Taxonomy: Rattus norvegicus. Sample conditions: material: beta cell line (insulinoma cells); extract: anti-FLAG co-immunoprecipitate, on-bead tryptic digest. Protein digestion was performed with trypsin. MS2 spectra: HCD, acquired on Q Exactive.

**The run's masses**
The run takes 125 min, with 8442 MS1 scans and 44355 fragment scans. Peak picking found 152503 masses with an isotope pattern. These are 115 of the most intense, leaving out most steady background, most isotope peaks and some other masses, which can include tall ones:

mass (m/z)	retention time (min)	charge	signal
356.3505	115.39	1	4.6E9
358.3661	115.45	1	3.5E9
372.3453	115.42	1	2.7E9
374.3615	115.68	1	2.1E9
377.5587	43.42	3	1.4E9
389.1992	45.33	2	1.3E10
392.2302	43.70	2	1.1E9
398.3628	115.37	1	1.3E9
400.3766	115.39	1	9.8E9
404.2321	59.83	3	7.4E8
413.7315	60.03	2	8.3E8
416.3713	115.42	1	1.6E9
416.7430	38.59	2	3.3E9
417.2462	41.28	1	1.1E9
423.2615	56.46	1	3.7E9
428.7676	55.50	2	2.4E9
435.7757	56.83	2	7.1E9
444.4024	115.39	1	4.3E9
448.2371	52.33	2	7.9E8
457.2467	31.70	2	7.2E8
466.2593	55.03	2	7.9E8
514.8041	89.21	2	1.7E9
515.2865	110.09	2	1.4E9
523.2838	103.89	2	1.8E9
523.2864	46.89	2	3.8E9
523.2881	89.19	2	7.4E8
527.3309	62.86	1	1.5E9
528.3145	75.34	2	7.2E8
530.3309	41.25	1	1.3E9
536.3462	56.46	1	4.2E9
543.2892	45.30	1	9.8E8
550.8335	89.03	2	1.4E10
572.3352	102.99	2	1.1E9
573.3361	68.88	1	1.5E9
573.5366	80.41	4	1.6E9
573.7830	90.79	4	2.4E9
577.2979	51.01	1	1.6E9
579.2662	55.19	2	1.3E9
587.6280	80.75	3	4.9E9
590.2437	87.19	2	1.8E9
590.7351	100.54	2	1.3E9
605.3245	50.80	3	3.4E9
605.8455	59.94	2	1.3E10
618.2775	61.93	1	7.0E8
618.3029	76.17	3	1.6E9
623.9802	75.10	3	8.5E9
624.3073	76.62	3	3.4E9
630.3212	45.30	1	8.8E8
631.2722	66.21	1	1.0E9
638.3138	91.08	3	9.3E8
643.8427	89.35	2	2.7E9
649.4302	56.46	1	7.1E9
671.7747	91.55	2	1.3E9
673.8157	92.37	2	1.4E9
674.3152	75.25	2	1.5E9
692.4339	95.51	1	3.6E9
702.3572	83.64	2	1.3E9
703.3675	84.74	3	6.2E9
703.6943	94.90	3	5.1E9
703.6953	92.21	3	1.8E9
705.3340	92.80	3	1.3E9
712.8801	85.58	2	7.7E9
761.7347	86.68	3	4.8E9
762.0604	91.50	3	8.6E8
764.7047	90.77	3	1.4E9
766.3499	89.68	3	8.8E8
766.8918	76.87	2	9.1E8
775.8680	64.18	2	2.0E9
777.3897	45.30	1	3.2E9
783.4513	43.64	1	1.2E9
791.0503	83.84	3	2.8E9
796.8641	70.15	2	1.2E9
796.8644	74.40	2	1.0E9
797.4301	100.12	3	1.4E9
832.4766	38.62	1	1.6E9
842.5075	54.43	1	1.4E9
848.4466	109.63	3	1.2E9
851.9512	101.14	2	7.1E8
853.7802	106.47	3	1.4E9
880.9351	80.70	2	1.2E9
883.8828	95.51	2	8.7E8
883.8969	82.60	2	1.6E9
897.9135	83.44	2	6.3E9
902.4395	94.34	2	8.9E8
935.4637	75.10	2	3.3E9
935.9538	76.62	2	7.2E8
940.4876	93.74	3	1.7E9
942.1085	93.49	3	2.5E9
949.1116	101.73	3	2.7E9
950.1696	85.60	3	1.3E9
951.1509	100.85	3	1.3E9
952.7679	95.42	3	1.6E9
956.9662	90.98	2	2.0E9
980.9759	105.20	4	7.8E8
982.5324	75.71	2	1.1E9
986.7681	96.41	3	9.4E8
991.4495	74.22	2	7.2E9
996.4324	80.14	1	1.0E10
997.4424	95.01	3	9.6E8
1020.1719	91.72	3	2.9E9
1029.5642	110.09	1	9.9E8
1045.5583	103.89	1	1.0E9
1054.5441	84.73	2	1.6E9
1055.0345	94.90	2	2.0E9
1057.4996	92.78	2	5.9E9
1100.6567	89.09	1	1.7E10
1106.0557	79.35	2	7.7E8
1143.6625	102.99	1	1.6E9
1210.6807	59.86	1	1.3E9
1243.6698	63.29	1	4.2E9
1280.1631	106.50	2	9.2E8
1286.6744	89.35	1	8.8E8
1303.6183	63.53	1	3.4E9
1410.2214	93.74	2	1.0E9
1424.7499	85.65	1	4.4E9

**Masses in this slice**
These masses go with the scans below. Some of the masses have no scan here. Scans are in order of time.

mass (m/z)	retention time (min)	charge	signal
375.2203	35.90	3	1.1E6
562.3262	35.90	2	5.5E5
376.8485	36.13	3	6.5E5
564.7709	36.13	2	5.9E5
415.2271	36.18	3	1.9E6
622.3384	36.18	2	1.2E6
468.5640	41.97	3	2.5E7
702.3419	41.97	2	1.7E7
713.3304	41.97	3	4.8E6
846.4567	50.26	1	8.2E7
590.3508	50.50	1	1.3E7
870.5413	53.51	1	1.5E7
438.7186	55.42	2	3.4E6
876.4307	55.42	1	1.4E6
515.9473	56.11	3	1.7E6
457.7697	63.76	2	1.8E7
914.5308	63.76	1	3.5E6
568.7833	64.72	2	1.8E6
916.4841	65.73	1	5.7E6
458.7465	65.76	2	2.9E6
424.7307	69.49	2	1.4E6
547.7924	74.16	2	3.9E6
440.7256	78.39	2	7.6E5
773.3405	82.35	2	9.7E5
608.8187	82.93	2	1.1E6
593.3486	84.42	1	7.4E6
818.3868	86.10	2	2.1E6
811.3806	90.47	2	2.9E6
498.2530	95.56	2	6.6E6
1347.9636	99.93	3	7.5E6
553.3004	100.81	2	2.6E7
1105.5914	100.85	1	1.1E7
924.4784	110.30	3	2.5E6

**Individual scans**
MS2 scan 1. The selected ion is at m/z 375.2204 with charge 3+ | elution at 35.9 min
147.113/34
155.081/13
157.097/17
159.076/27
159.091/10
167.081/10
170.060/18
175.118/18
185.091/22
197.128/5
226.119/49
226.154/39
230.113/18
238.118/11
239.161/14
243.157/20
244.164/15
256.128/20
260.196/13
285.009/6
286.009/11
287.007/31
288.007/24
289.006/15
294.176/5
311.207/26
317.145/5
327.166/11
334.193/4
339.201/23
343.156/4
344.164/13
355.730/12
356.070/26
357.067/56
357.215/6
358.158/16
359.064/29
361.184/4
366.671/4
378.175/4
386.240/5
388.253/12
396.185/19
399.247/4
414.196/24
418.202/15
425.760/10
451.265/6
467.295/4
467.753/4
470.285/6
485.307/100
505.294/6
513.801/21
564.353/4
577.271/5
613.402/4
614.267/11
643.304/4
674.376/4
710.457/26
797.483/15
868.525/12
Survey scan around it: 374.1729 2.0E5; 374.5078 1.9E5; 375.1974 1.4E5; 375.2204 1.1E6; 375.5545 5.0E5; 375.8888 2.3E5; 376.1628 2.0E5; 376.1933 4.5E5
Leading candidate: PSAASPKPGALK
Conf.: almost certain, 99%
Fragment ions: 147.113 y1, 155.081 internal PG, 157.097 a2, 159.076 internal SA, 167.081 b2-H2O, 185.091 b2, 226.119 internal PGA, 226.154 internal PK, 230.113 internal SAA, 238.118 b3-H2O, 243.157 y5++, 256.128 b3, 260.196 y2, 317.145 internal SAAS, 327.166 b4, 339.201 internal PGAL, 355.730 y7++, 388.253 y4, 396.185 b5-H2O, 399.247 y8++, 414.196 b5, 425.760 y9-H2O++, 451.265 internal PKPGA, 470.285 y10++, 485.307 y5, 513.801 y11++, 564.353 internal PKPGAL, 613.402 y6, 710.457 y7, 797.483 y8, 868.525 y9

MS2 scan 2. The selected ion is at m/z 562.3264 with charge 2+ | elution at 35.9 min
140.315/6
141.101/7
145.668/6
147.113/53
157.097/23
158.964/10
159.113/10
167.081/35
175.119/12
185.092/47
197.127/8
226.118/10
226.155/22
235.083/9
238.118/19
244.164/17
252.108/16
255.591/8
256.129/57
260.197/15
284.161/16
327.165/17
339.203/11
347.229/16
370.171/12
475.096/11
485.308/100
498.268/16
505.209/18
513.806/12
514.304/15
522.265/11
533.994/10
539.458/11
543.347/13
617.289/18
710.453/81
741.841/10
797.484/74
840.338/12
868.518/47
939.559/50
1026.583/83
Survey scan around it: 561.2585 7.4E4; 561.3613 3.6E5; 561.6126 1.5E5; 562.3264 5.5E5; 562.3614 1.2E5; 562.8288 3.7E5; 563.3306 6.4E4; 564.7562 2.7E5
Same neutral mass as scan 1, at another charge and at about the same time. The peaks in common include that scan's b4, y1, y2, y5, y7, y8, y9 and y11++.
Leading candidate: PSAASPKPGALK
Conf.: almost certain, 99%
Fragment ions: 147.113 y1, 157.097 a2, 167.081 b2-H2O, 185.092 b2, 226.118 internal PGA, 226.155 internal PK, 238.118 b3-H2O, 256.129 b3, 260.197 y2, 327.165 b4, 339.203 internal PGAL, 485.308 y5, 513.806 y11++, 514.304 y11++ 13C, 710.453 y7, 797.484 y8, 868.518 y9, 939.559 y10, 1026.583 y11

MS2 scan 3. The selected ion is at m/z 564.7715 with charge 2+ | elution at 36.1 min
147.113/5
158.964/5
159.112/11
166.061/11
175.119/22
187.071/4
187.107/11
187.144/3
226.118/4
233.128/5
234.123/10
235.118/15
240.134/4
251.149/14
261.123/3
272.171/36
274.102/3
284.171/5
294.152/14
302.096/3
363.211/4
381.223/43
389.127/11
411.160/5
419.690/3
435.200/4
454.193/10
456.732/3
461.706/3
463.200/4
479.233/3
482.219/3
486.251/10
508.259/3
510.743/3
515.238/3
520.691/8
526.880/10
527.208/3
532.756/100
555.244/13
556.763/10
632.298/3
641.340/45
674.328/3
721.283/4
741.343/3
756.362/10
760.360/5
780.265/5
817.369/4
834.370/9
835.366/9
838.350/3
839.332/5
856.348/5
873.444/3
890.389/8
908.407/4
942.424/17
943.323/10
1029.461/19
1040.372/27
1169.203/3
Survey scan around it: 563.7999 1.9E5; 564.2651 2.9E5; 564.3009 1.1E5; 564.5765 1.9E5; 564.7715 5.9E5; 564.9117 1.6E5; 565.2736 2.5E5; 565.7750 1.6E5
Leading candidate: VSGEDPYPHK
Conf.: almost certain, 99%
Fragment ions: 147.113 y1, 159.112 a2, 187.107 b2, 226.118 b3-H2O, 274.102 internal SGE, 284.171 y2, 302.096 internal GED, 363.211 y3-H2O, 381.223 y3, 389.127 internal SGED, 463.200 y8-NH3++, 515.238 y9++, 641.340 y5, 756.362 y6, 942.424 y8, 1029.461 y9

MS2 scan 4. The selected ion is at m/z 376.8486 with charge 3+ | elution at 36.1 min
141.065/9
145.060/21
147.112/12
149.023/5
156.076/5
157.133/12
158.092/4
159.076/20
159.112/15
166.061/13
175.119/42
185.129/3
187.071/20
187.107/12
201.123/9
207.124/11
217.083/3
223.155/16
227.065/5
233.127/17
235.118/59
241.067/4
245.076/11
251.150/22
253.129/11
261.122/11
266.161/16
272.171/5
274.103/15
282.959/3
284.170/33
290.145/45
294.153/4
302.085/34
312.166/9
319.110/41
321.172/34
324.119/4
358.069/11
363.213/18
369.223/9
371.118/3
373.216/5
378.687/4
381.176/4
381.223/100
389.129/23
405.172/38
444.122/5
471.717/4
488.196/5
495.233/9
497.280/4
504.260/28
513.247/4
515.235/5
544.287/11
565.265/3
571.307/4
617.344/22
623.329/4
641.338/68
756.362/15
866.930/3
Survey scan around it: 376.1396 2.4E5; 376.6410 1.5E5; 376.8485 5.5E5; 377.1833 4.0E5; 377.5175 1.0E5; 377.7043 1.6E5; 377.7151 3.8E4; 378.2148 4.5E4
The same neutral mass as scan 3, in a different charge state and at about the same time. The peaks in common include scan 3's b2, y1, y2, y3, y5, y6 and y9++.
Leading candidate: VSGEDPYPHK
Conf.: almost certain, 99%
Fragment ions: 147.112 y1, 159.112 a2, 187.107 b2, 266.161 y2-H2O, 274.103 internal SGE, 284.170 y2, 321.172 y5++, 363.213 y3-H2O, 378.687 y6++, 381.223 y3, 389.129 internal SGED, 471.717 y8++, 488.196 b5, 495.233 internal PYPH, 515.235 y9++, 544.287 y4, 641.338 y5, 756.362 y6

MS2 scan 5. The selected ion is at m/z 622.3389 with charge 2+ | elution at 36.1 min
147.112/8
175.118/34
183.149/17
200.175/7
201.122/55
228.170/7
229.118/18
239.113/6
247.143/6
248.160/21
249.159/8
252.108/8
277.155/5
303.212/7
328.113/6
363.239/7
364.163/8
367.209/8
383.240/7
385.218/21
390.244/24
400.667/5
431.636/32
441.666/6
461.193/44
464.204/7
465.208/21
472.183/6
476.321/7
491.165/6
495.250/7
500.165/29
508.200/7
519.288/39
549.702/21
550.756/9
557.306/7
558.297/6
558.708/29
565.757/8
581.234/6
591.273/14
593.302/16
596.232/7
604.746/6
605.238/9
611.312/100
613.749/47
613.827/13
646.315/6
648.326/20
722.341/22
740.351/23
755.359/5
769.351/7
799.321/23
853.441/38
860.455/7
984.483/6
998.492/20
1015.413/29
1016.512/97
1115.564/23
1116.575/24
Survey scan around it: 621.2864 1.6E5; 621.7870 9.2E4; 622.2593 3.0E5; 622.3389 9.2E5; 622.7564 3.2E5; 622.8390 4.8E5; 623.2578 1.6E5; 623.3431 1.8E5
Leading candidate: KVYLEPEHTK
Conf.: almost certain, 99%
Fragment ions: 147.112 y1, 200.175 a2, 228.170 b2, 248.160 y2, 363.239 a3, 364.163 internal PEH, 367.209 y3-H2O, 385.218 y3, 465.208 internal PEHT, 558.297 y9++, 593.302 y5-H2O, 611.312 y5, 613.827 precursor-NH3++, 722.341 y6-H2O, 740.351 y6, 853.441 y7, 998.492 y8-H2O, 1016.512 y8, 1115.564 y9, 1116.575 y9 13C

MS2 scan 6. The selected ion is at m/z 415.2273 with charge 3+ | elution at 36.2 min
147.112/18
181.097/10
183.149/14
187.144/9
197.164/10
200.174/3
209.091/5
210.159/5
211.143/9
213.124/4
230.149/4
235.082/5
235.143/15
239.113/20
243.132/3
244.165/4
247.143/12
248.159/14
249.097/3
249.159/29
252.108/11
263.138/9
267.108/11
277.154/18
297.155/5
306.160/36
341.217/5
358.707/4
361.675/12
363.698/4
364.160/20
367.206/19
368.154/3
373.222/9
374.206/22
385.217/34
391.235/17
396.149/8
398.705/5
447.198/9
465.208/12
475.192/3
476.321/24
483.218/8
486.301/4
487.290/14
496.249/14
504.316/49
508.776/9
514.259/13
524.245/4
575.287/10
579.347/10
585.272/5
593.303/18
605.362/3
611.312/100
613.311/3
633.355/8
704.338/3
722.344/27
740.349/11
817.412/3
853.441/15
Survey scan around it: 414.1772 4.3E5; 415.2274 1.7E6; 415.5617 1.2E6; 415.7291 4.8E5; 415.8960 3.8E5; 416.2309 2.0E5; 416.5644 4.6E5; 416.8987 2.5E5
The same neutral mass as scan 5, at another charge and at about the same time. The peaks in common include that scan's y1, y2, y3, y5, y6 and y7.
Leading candidate: KVYLEPEHTK
Conf.: almost certain, 99%
Fragment ions: 147.112 y1, 200.174 a2, 210.159 b2-H2O, 211.143 b2-NH3, 230.149 y2-H2O, 235.143 internal VY-CO, 239.113 internal HT, 243.132 internal LE, 248.159 y2, 249.097 internal EH-H2O, 249.159 internal YL-CO, 263.138 internal VY, 267.108 internal EH, 277.154 internal YL, 297.155 y5-H2O++, 306.160 y5++, 361.675 y6-H2O++, 364.160 internal PEH, 367.206 y3-H2O, 368.154 internal EHT, 373.222 b3-H2O, 374.206 b3-NH3, 385.217 y3, 391.235 b3, 465.208 internal PEHT, 476.321 a4, 486.301 b4-H2O, 487.290 b4-NH3, 496.249 y4-H2O, 504.316 b4, 514.259 y4, 593.303 y5-H2O, 605.362 a5, 611.312 y5, 633.355 b5, 722.344 y6-H2O, 740.349 y6, 853.441 y7

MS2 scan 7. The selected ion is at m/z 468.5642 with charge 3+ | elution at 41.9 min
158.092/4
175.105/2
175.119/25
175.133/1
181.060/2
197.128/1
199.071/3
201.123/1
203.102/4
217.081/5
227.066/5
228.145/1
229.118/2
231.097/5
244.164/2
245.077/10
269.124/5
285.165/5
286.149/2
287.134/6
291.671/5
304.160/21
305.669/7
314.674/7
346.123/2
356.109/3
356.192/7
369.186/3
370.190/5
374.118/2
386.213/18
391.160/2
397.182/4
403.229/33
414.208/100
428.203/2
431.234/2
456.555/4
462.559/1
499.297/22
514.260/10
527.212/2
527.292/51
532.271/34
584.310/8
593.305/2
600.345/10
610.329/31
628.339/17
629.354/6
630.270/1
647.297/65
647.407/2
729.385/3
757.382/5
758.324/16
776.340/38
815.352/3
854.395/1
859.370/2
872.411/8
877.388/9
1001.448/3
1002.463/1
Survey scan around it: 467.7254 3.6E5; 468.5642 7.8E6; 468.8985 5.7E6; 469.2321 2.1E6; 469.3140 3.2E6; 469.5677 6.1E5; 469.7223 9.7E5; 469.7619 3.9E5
Leading candidate: RAGELTEDEVER
Conf.: almost certain, 99%
Fragment ions: 158.092 y1-NH3, 175.119 y1, 201.123 internal EV-CO, 203.102 internal TE-CO, 217.081 internal ED-CO, 227.066 internal ED-H2O, 228.145 b2, 229.118 internal EV, 231.097 internal TE, 245.077 internal ED, 285.165 b3, 286.149 y2-H2O, 287.134 y2-NH3, 304.160 y2, 305.669 b6-H2O++, 314.674 b6++, 346.123 internal TED, 356.109 internal EDE-H2O, 370.190 b7-H2O++, 374.118 internal EDE, 386.213 a4, 397.182 b4-NH3, 403.229 y3, 414.208 b4, 462.559 precursor-H2O+++, 499.297 a5, 514.260 y4-H2O, 527.292 b5, 532.271 y4, 600.345 a6, 610.329 b6-H2O, 628.339 b6, 630.270 y5-NH3, 647.297 y5, 729.385 a7, 757.382 b7, 758.324 y6-H2O, 776.340 y6, 854.395 b8-H2O, 859.370 y7-H2O, 872.411 b8, 877.388 y7, 1001.448 b9

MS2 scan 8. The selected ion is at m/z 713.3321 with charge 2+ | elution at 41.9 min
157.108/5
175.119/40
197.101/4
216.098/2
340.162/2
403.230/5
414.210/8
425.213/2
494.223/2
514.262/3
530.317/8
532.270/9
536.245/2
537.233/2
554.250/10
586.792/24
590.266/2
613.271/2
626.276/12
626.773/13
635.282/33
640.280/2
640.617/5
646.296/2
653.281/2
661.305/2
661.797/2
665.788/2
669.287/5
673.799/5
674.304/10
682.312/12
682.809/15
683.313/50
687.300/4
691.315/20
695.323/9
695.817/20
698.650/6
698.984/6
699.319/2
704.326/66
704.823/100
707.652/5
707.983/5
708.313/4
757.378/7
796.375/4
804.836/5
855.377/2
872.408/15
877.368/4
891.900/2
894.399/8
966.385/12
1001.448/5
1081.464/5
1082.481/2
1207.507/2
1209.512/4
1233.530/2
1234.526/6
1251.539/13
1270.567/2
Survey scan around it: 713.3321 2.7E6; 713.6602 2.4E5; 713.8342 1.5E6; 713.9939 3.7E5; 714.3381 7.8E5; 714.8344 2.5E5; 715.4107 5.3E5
Against scan 7, this peptide measures about 21.98 Da heavier. Shared peaks include scan 7's b4, b7, b8, b9 and y1. Moved by the same mass: scan 7's y3 to 425.213, y4 to 554.250, y5 to 669.287.
Leading candidate: RAGELTEDEVER with a sodium ion in place of a proton (+21.982 Da); the site is not settled
Conf.: highly likely, 90%
Fragment ions: 157.108 y1-H2O, 175.119 y1, 414.210 b4, 425.213 y3, 536.245 y4-H2O, 537.233 y4-NH3, 554.250 y4, 626.276 b11++, 626.773 y11-NH3++, 635.282 y11++, 669.287 y5, 704.326 precursor-H2O++, 704.823 precursor-NH3++, 757.378 b7, 855.377 b8-NH3, 872.408 b8, 1001.448 b9, 1233.530 b11-H2O, 1234.526 b11-NH3, 1251.539 b11

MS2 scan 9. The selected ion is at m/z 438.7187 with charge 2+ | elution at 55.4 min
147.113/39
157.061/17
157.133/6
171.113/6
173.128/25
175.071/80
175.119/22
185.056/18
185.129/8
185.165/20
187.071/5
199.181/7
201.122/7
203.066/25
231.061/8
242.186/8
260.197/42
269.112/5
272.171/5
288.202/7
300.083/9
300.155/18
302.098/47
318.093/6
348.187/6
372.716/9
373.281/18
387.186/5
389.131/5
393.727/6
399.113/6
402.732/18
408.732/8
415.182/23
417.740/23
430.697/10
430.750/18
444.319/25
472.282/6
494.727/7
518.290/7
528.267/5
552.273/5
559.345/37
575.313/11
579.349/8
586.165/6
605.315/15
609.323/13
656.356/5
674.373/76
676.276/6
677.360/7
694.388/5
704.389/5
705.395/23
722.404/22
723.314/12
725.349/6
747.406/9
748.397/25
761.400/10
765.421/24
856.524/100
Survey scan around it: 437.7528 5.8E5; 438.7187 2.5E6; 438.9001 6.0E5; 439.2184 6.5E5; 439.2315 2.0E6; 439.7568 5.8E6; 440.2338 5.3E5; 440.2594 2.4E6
Leading candidate: DSDDALLK
Conf.: almost certain, 99%
Fragment ions: 147.113 y1, 175.071 a2, 185.056 b2-H2O, 203.066 b2, 242.186 y2-H2O, 260.197 y2, 300.083 b3-H2O, 300.155 internal DAL, 302.098 internal DDA, 318.093 b3, 373.281 y3, 389.131 internal SDDA, 415.182 internal DDAL, 444.319 y4, 559.345 y5, 656.356 y6-H2O, 674.373 y6, 761.400 y7

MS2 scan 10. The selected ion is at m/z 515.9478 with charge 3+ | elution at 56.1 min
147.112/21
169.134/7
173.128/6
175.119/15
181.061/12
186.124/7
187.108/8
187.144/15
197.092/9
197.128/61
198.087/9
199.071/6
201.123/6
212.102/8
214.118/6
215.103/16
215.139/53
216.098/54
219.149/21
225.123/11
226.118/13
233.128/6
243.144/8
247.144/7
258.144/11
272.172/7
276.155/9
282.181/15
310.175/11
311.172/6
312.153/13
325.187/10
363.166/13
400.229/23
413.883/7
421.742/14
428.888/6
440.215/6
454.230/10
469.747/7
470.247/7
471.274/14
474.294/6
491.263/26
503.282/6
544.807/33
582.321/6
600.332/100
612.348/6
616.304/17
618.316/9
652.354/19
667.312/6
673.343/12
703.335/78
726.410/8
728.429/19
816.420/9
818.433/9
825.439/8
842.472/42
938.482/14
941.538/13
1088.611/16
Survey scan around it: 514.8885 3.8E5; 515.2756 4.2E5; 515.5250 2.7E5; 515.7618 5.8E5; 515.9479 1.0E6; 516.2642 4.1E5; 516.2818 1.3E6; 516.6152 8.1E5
Leading candidate: EISQFVNKPNLEK
Conf.: almost certain, 99%
Fragment ions: 147.112 y1, 173.128 internal IS-CO, 186.124 internal VN-CO, 198.087 internal SQ-H2O, 201.123 internal IS, 212.102 internal PN, 214.118 internal VN, 215.139 a2, 216.098 internal SQ, 219.149 internal FV-CO, 225.123 b2-H2O, 243.144 internal NK, 247.144 internal FV, 258.144 y2-H2O, 276.155 y2, 312.153 b3-H2O, 325.187 internal PNL, 363.166 internal SQF, 421.742 y7++, 440.215 b4-H2O, 454.230 internal PNLE, 471.274 y8++, 503.282 y4, 544.807 y9++, 582.321 y5-H2O, 600.332 y5, 652.354 y11++, 728.429 y6, 825.439 y7-NH3, 842.472 y7, 941.538 y8, 1088.611 y9

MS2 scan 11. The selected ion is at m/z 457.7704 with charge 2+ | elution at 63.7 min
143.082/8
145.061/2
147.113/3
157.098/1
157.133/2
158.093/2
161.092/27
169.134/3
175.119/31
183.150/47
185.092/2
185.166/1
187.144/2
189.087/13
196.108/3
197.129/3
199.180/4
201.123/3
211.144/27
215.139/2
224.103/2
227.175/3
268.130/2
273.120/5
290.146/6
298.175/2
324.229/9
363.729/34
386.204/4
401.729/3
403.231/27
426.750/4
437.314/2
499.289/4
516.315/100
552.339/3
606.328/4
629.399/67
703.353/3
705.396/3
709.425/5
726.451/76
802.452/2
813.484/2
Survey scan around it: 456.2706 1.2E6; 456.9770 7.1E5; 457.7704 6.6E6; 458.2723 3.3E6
Leading candidate: TSPLLLDR
Conf.: almost certain, 99%
Fragment ions: 157.098 internal SP-CO, 158.093 y1-NH3, 161.092 a2, 175.119 y1, 183.150 internal PL-CO, 185.092 internal SP, 189.087 b2, 199.180 internal LL-CO, 211.144 internal PL, 227.175 internal LL, 268.130 b3-H2O, 273.120 y2-NH3, 290.146 y2, 298.175 internal SPL, 324.229 internal PLL, 363.729 y6++, 386.204 y3-NH3, 403.231 y3, 437.314 internal PLLL, 499.289 y4-NH3, 516.315 y4, 552.339 internal PLLLD, 629.399 y5, 709.425 y6-NH3, 726.451 y6, 813.484 y7

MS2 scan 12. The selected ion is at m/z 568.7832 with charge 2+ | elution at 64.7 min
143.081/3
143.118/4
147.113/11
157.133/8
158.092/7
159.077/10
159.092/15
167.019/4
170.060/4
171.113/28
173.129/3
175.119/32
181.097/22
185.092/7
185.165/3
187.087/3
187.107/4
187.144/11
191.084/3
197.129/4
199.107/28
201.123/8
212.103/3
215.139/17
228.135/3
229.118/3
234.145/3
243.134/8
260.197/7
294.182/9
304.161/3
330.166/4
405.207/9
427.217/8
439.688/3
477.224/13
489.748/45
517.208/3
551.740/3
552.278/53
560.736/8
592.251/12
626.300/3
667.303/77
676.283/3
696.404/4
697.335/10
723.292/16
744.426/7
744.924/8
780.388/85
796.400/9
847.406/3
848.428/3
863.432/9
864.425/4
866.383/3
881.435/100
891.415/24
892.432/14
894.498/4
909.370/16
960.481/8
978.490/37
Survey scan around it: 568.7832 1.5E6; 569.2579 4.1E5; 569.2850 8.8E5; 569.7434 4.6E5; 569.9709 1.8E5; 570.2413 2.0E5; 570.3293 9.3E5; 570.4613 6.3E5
Leading candidate: ASPTLDFTER
Conf.: almost certain, 99%
Fragment ions: 158.092 y1-NH3, 159.077 b2, 171.113 internal PT-CO, 175.119 y1, 181.097 internal PT-H2O, 185.092 internal SP, 187.144 internal TL-CO, 197.129 internal TL-H2O, 199.107 internal PT, 201.123 internal LD-CO, 215.139 internal TL, 228.135 a3, 229.118 internal LD, 304.161 y2, 330.166 internal TLD, 405.207 y3, 427.217 internal PTLD, 489.748 y8++, 552.278 y4, 667.303 y5, 780.388 y6, 863.432 y7-H2O, 881.435 y7, 960.481 y8-H2O, 978.490 y8

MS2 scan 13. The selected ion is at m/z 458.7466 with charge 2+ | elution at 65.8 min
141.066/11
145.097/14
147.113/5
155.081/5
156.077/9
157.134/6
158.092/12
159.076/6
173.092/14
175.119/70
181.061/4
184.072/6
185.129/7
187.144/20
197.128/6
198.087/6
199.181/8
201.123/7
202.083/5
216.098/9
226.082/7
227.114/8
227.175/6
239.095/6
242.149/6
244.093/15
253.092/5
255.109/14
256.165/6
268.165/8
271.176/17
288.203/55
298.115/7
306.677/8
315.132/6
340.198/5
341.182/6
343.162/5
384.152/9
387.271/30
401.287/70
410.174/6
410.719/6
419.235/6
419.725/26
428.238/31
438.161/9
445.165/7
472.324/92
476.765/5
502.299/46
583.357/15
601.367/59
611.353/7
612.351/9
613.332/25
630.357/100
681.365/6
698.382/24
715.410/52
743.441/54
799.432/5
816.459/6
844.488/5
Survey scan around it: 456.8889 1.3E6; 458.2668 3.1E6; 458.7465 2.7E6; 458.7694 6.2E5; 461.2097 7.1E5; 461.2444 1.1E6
Leading candidate: (carb)-GTNEALLR
Conf.: highly likely, 90%
Fragment ions: 157.134 internal AL-CO, 158.092 y1-NH3, 175.119 y1, 184.072 b2-H2O, 185.129 internal AL, 198.087 internal TN-H2O, 199.181 internal LL-CO, 202.083 b2, 216.098 internal TN, 226.082 internal NE-H2O, 227.175 internal LL, 244.093 internal NE, 271.176 y2-NH3, 288.203 y2, 298.115 b3-H2O, 315.132 internal NEA, 401.287 y3, 445.165 b4, 472.324 y4, 583.357 y5-H2O, 601.367 y5, 698.382 y6-NH3, 715.410 y6, 799.432 y7-NH3, 816.459 y7

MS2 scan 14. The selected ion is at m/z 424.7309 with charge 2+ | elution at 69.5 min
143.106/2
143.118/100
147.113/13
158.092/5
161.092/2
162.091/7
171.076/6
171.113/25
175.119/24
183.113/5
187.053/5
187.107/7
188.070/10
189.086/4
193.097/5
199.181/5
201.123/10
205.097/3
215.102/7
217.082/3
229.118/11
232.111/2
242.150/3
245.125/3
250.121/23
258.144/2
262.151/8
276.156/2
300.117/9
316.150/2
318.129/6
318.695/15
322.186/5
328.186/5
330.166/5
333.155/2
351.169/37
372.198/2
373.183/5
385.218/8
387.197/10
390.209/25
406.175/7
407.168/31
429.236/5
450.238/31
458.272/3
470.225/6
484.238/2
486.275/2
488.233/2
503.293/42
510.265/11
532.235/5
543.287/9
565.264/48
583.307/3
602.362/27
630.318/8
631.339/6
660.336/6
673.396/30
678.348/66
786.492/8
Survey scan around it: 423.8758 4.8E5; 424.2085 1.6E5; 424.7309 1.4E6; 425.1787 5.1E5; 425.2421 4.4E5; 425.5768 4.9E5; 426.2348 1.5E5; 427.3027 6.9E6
Leading candidate: GLLDVTCK
Conf.: almost certain, 99%
Fragment ions: 143.118 a2, 147.113 y1, 171.113 b2, 183.113 internal VT-H2O, 187.107 internal DV-CO, 201.123 internal VT, 215.102 internal DV, 229.118 internal LD, 232.111 y2-H2O, 250.121 y2, 316.150 internal DVT, 328.186 internal LDV, 333.155 y3-H2O, 351.169 y3, 429.236 internal LDVT, 450.238 y4, 565.264 y5, 660.336 y6-H2O, 678.348 y6

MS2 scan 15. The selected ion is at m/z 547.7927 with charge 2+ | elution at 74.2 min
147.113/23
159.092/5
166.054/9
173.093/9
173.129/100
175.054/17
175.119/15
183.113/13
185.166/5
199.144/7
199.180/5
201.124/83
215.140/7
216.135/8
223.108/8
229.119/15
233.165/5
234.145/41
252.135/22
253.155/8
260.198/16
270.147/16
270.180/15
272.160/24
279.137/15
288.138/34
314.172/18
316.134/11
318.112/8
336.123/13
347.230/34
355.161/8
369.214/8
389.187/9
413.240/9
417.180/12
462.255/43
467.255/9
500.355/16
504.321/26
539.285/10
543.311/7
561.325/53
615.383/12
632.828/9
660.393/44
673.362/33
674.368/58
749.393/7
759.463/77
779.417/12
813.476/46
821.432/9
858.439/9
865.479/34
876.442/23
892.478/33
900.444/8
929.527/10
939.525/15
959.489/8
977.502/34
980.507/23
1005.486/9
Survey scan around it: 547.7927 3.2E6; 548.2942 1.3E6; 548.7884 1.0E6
Leading candidate: VTC(diox)VVVDISK
Conf.: highly likely, 90%
Fragment ions: 147.113 y1, 173.129 a2, 183.113 b2-H2O, 199.144 internal VV, 201.124 b2, 216.135 y2-H2O, 229.119 internal DI, 234.145 y2, 272.160 y5-H2O++, 314.172 internal VVD, 318.112 b3-H2O, 336.123 b3, 347.230 y3, 413.240 internal VVVD, 417.180 b4-H2O, 462.255 y4, 543.311 y5-H2O, 561.325 y5, 660.393 y6, 759.463 y7, 977.502 y9-H2O

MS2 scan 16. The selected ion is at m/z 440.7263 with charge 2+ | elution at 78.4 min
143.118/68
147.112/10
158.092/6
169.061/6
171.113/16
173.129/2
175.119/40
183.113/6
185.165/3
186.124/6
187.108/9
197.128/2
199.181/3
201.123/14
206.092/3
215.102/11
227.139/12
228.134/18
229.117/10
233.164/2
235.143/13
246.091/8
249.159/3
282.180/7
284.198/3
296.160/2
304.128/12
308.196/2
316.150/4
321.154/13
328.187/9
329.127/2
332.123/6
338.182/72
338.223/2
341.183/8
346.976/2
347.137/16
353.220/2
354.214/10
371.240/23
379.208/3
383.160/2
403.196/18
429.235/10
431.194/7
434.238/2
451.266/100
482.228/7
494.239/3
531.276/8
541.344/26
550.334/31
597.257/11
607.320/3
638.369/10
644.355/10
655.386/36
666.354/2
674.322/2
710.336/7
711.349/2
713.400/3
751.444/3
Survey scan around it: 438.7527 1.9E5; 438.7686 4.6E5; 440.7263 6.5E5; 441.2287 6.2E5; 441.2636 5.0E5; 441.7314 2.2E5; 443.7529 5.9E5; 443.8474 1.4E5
Compared with scan 14, the neutral mass is about 31.99 Da heavier. Recurring here: that scan's b2 and y1. Shifted by that mass: scan 14's y3 to 383.160, y4 to 482.228, y5 to 597.257, y6 to 710.336.
Leading candidate: GLLDVTC(diox)K
Conf.: more likely than not, 65%
Fragment ions: 143.118 a2, 147.112 y1, 171.113 b2, 284.198 b3, 383.160 y3, 482.228 y4, 597.257 y5, 710.336 y6

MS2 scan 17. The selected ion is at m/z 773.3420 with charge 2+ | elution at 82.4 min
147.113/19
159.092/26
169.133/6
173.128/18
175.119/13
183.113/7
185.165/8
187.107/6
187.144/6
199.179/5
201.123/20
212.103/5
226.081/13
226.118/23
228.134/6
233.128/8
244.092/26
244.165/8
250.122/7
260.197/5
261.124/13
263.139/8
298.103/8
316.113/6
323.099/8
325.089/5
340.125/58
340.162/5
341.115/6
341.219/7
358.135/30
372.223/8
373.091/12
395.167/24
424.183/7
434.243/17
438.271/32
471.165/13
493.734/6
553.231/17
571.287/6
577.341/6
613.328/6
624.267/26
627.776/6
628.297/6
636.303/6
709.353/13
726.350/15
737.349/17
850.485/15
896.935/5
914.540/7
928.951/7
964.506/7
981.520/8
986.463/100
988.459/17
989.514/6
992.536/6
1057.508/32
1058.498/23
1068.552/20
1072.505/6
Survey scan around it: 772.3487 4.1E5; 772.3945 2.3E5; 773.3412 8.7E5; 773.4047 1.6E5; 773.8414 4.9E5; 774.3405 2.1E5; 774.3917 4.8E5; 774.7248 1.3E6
Leading candidate: ENNMAPYYEALCK
Conf.: almost certain, 99%
Fragment ions: 147.113 y1, 226.081 b2-H2O, 244.092 b2, 250.122 y2, 340.125 b3-H2O, 358.135 b3, 424.183 internal PYY, 434.243 y4, 471.165 b4-H2O, 493.734 y8++, 553.231 internal PYYE, 624.267 internal PYYEA, 726.350 y6, 737.349 internal PYYEAL, 986.463 y8, 1057.508 y9

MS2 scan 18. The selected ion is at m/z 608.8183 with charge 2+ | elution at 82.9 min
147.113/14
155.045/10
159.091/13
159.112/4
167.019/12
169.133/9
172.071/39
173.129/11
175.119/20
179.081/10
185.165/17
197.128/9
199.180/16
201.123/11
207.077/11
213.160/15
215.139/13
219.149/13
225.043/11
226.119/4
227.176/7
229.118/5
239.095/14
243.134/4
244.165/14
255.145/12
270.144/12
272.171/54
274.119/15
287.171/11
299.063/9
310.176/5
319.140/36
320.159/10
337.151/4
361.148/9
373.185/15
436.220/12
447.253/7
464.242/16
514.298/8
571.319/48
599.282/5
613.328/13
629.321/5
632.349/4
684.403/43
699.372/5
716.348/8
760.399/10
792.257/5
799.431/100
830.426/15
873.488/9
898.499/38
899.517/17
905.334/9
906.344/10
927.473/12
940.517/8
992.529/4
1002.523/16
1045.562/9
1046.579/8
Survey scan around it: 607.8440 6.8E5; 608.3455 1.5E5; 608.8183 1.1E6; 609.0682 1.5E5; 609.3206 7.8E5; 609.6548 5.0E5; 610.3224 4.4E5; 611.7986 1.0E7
Leading candidate: GNFVDLGLEPR
Conf.: almost certain, 99%
Fragment ions: 155.045 b2-NH3, 172.071 b2, 175.119 y1, 201.123 internal DL-CO, 215.139 internal LE-CO, 229.118 internal DL, 243.134 internal LE, 255.145 y2-NH3, 272.171 y2, 319.140 b3, 514.298 y4, 571.319 y5, 684.403 y6, 799.431 y7, 898.499 y8, 1045.562 y9

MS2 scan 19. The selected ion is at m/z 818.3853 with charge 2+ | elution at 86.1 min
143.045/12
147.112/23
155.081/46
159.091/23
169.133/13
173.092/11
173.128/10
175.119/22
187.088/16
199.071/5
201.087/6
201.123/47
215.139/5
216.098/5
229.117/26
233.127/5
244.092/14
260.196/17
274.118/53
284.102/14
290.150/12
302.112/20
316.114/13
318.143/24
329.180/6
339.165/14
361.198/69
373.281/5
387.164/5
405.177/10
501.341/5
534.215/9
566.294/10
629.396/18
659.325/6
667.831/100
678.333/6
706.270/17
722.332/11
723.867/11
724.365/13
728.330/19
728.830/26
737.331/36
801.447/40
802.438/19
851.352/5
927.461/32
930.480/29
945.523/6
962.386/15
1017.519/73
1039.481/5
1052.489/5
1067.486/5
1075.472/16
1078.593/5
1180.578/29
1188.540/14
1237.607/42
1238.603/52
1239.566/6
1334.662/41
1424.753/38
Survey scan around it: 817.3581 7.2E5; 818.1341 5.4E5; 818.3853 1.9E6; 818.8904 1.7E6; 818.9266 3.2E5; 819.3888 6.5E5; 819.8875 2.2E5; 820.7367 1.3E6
Leading candidate: DWPGYSEGDQQLLK
Conf.: almost certain, 99%
Fragment ions: 147.112 y1, 155.081 internal PG, 159.091 imm W, 216.098 internal DQ-CO, 244.092 internal DQ, 260.196 y2, 274.118 a2, 284.102 b2-H2O, 302.112 b2, 318.143 internal PGY, 373.281 y3, 405.177 internal PGYS, 501.341 y4, 534.215 internal PGYSE, 629.396 y5, 659.325 y12-NH3++, 667.831 y12++, 706.270 b6, 801.447 y7, 930.480 y8, 1017.519 y9, 1180.578 y10, 1237.607 y11, 1238.603 y11 13C, 1334.662 y12

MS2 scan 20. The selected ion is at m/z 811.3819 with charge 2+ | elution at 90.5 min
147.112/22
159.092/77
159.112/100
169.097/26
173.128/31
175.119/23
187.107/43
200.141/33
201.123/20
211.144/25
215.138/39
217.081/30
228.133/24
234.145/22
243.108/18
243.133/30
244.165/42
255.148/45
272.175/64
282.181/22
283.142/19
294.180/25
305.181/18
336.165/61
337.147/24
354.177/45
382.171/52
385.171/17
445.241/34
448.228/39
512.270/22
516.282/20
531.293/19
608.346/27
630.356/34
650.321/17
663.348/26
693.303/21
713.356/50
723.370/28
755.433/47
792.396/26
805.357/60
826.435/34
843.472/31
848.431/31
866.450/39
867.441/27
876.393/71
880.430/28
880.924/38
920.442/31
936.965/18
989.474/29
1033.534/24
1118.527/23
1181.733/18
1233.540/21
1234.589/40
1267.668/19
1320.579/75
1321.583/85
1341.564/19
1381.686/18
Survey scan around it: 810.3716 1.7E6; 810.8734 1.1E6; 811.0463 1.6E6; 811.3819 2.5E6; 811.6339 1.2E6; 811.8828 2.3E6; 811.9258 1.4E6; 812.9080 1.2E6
Leading candidate: WLSDELAGNADSWR via the M+2 peak
Conf.: almost certain, 99%
Fragment ions: 159.092 imm W, 175.119 y1, 243.108 internal AGN, 272.175 a2, 448.228 y3, 805.357 y7, 876.393 y8, 989.474 y9, 1118.527 y10, 1233.540 y11, 1320.579 y12, 1321.583 y12 13C

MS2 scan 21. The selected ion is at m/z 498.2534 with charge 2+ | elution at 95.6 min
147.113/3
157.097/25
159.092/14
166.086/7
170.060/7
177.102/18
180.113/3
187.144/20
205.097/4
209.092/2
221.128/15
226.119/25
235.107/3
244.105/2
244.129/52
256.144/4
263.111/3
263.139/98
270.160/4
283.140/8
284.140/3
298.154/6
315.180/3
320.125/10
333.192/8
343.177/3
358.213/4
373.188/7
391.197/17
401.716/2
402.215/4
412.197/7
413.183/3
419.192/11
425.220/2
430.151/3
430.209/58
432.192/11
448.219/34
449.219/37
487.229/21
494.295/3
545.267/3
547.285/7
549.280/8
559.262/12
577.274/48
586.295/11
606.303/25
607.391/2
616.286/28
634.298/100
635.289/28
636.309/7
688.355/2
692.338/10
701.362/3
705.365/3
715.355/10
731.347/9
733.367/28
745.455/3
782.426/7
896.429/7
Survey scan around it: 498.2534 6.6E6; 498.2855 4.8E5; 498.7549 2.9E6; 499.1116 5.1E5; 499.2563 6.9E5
Leading candidate: VGFDKWPF
Conf.: almost certain, 99%
Fragment ions: 157.097 b2, 159.092 imm W, 166.086 y1, 263.139 y2, 320.125 internal GFD, 391.197 a4, 419.192 b4, 430.209 internal DKW, 448.219 internal GFDK, 449.219 y3, 547.285 b5, 577.274 internal FDKW, 692.338 y5, 715.355 b6-H2O, 733.367 b6, 896.429 y7

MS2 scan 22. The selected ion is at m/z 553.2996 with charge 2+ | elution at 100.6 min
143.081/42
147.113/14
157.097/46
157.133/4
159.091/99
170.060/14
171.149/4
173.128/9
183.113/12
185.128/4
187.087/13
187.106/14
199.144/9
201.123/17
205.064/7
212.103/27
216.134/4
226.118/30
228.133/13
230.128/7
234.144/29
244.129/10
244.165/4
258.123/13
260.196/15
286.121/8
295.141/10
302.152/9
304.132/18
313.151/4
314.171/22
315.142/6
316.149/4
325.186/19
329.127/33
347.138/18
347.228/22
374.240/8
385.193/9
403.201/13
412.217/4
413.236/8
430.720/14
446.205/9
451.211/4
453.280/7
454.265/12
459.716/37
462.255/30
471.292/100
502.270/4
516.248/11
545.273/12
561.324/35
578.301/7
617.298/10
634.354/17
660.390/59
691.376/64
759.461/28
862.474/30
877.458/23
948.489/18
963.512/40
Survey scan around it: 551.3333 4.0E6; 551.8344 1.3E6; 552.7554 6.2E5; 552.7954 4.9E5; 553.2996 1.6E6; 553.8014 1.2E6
Compared with scan 15, this peptide measures about 11.01 Da heavier. Shared peaks include that scan's y1, y2, y3, y4, y5, y6 and y7. Shifted by that mass: scan 15's b3 to 347.138.
Leading candidate: (carb)-VTCVVVDISK
Conf.: highly likely, 90%
Fragment ions: 143.081 b1, 147.113 y1, 216.134 a2, 226.118 b2-H2O, 234.144 y2, 244.129 b2, 286.121 internal TCV-H2O, 302.152 internal CVV, 304.132 internal TCV, 314.171 internal VVD, 316.149 internal DIS, 329.127 b3-H2O, 347.138 b3, 347.228 y3, 403.201 internal TCVV, 413.236 internal VVVD, 446.205 b4, 462.255 y4, 545.273 b5, 561.324 y5, 660.390 y6, 759.461 y7, 862.474 y8, 963.512 y9

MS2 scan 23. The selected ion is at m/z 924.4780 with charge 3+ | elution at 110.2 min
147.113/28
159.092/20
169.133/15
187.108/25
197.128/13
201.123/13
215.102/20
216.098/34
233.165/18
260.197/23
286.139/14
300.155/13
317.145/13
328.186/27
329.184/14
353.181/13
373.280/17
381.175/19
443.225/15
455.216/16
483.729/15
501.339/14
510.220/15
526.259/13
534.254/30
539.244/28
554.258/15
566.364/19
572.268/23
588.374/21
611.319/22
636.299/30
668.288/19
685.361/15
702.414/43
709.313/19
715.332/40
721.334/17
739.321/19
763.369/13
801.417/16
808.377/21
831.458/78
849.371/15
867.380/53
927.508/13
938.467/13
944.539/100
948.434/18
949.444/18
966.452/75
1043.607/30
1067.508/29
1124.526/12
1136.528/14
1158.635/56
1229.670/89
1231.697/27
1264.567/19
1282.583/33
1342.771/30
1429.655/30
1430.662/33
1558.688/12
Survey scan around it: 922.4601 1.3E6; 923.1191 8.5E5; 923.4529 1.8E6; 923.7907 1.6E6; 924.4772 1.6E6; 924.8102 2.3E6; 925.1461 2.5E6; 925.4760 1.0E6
Leading candidate: TGPPGEEAQVTSQFIADVIENSQIIK
Conf.: almost certain, 99%
Fragment ions: 147.113 y1, 187.108 internal DV-CO, 201.123 internal VT, 215.102 internal DV, 216.098 internal SQ, 260.197 y2, 286.139 internal ADV, 300.155 internal IAD, 317.145 internal TSQ, 328.186 internal DVI, 329.184 internal QVT, 353.181 b4, 373.280 y3, 381.175 internal PPGE, 443.225 internal NSQI, 501.339 y4, 510.220 internal PPGEE, 539.244 b6, 588.374 y5, 668.288 b7, 702.414 y6, 739.321 b8, 831.458 y7, 849.371 b9-H2O, 867.380 b9, 927.508 y8-NH3, 944.539 y8, 948.434 b10-H2O, 949.444 b10-H2O 13C, 966.452 b10, 1043.607 y9, 1067.508 b11, 1136.528 b12-H2O, 1158.635 y10, 1229.670 y11, 1264.567 b13-H2O, 1282.583 b13, 1429.655 b14, 1430.662 b14 13C

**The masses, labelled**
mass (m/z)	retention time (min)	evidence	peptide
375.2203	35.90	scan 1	PSAASPKPGALK
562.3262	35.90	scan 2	PSAASPKPGALK
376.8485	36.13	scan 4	VSGEDPYPHK
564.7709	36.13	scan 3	VSGEDPYPHK
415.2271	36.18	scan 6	KVYLEPEHTK
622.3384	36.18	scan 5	KVYLEPEHTK
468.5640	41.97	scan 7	RAGELTEDEVER
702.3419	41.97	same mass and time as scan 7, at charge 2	RAGELTEDEVER
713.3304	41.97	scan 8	RAGELTEDEVER + a sodium ion in place of a proton (+21.982 Da) (site open)
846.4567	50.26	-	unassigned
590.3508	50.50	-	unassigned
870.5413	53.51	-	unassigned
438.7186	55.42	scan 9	DSDDALLK
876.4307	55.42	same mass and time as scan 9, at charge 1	DSDDALLK
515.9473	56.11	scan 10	EISQFVNKPNLEK
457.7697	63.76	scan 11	TSPLLLDR
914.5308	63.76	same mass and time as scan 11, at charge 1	TSPLLLDR
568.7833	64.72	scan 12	ASPTLDFTER
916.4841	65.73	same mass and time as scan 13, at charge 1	(carb)-GTNEALLR
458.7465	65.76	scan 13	(carb)-GTNEALLR
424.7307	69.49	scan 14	GLLDVTCK
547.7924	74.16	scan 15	VTC(diox)VVVDISK
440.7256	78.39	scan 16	GLLDVTC(diox)K (uncertain)
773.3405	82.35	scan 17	ENNMAPYYEALCK
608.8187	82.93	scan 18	GNFVDLGLEPR
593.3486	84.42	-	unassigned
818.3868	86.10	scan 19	DWPGYSEGDQQLLK
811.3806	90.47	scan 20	WLSDELAGNADSWR via the M+2 peak
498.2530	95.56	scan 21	VGFDKWPF
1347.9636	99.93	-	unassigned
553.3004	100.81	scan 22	(carb)-VTCVVVDISK
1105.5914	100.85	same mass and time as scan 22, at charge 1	(carb)-VTCVVVDISK
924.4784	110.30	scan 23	TGPPGEEAQVTSQFIADVIENSQIIK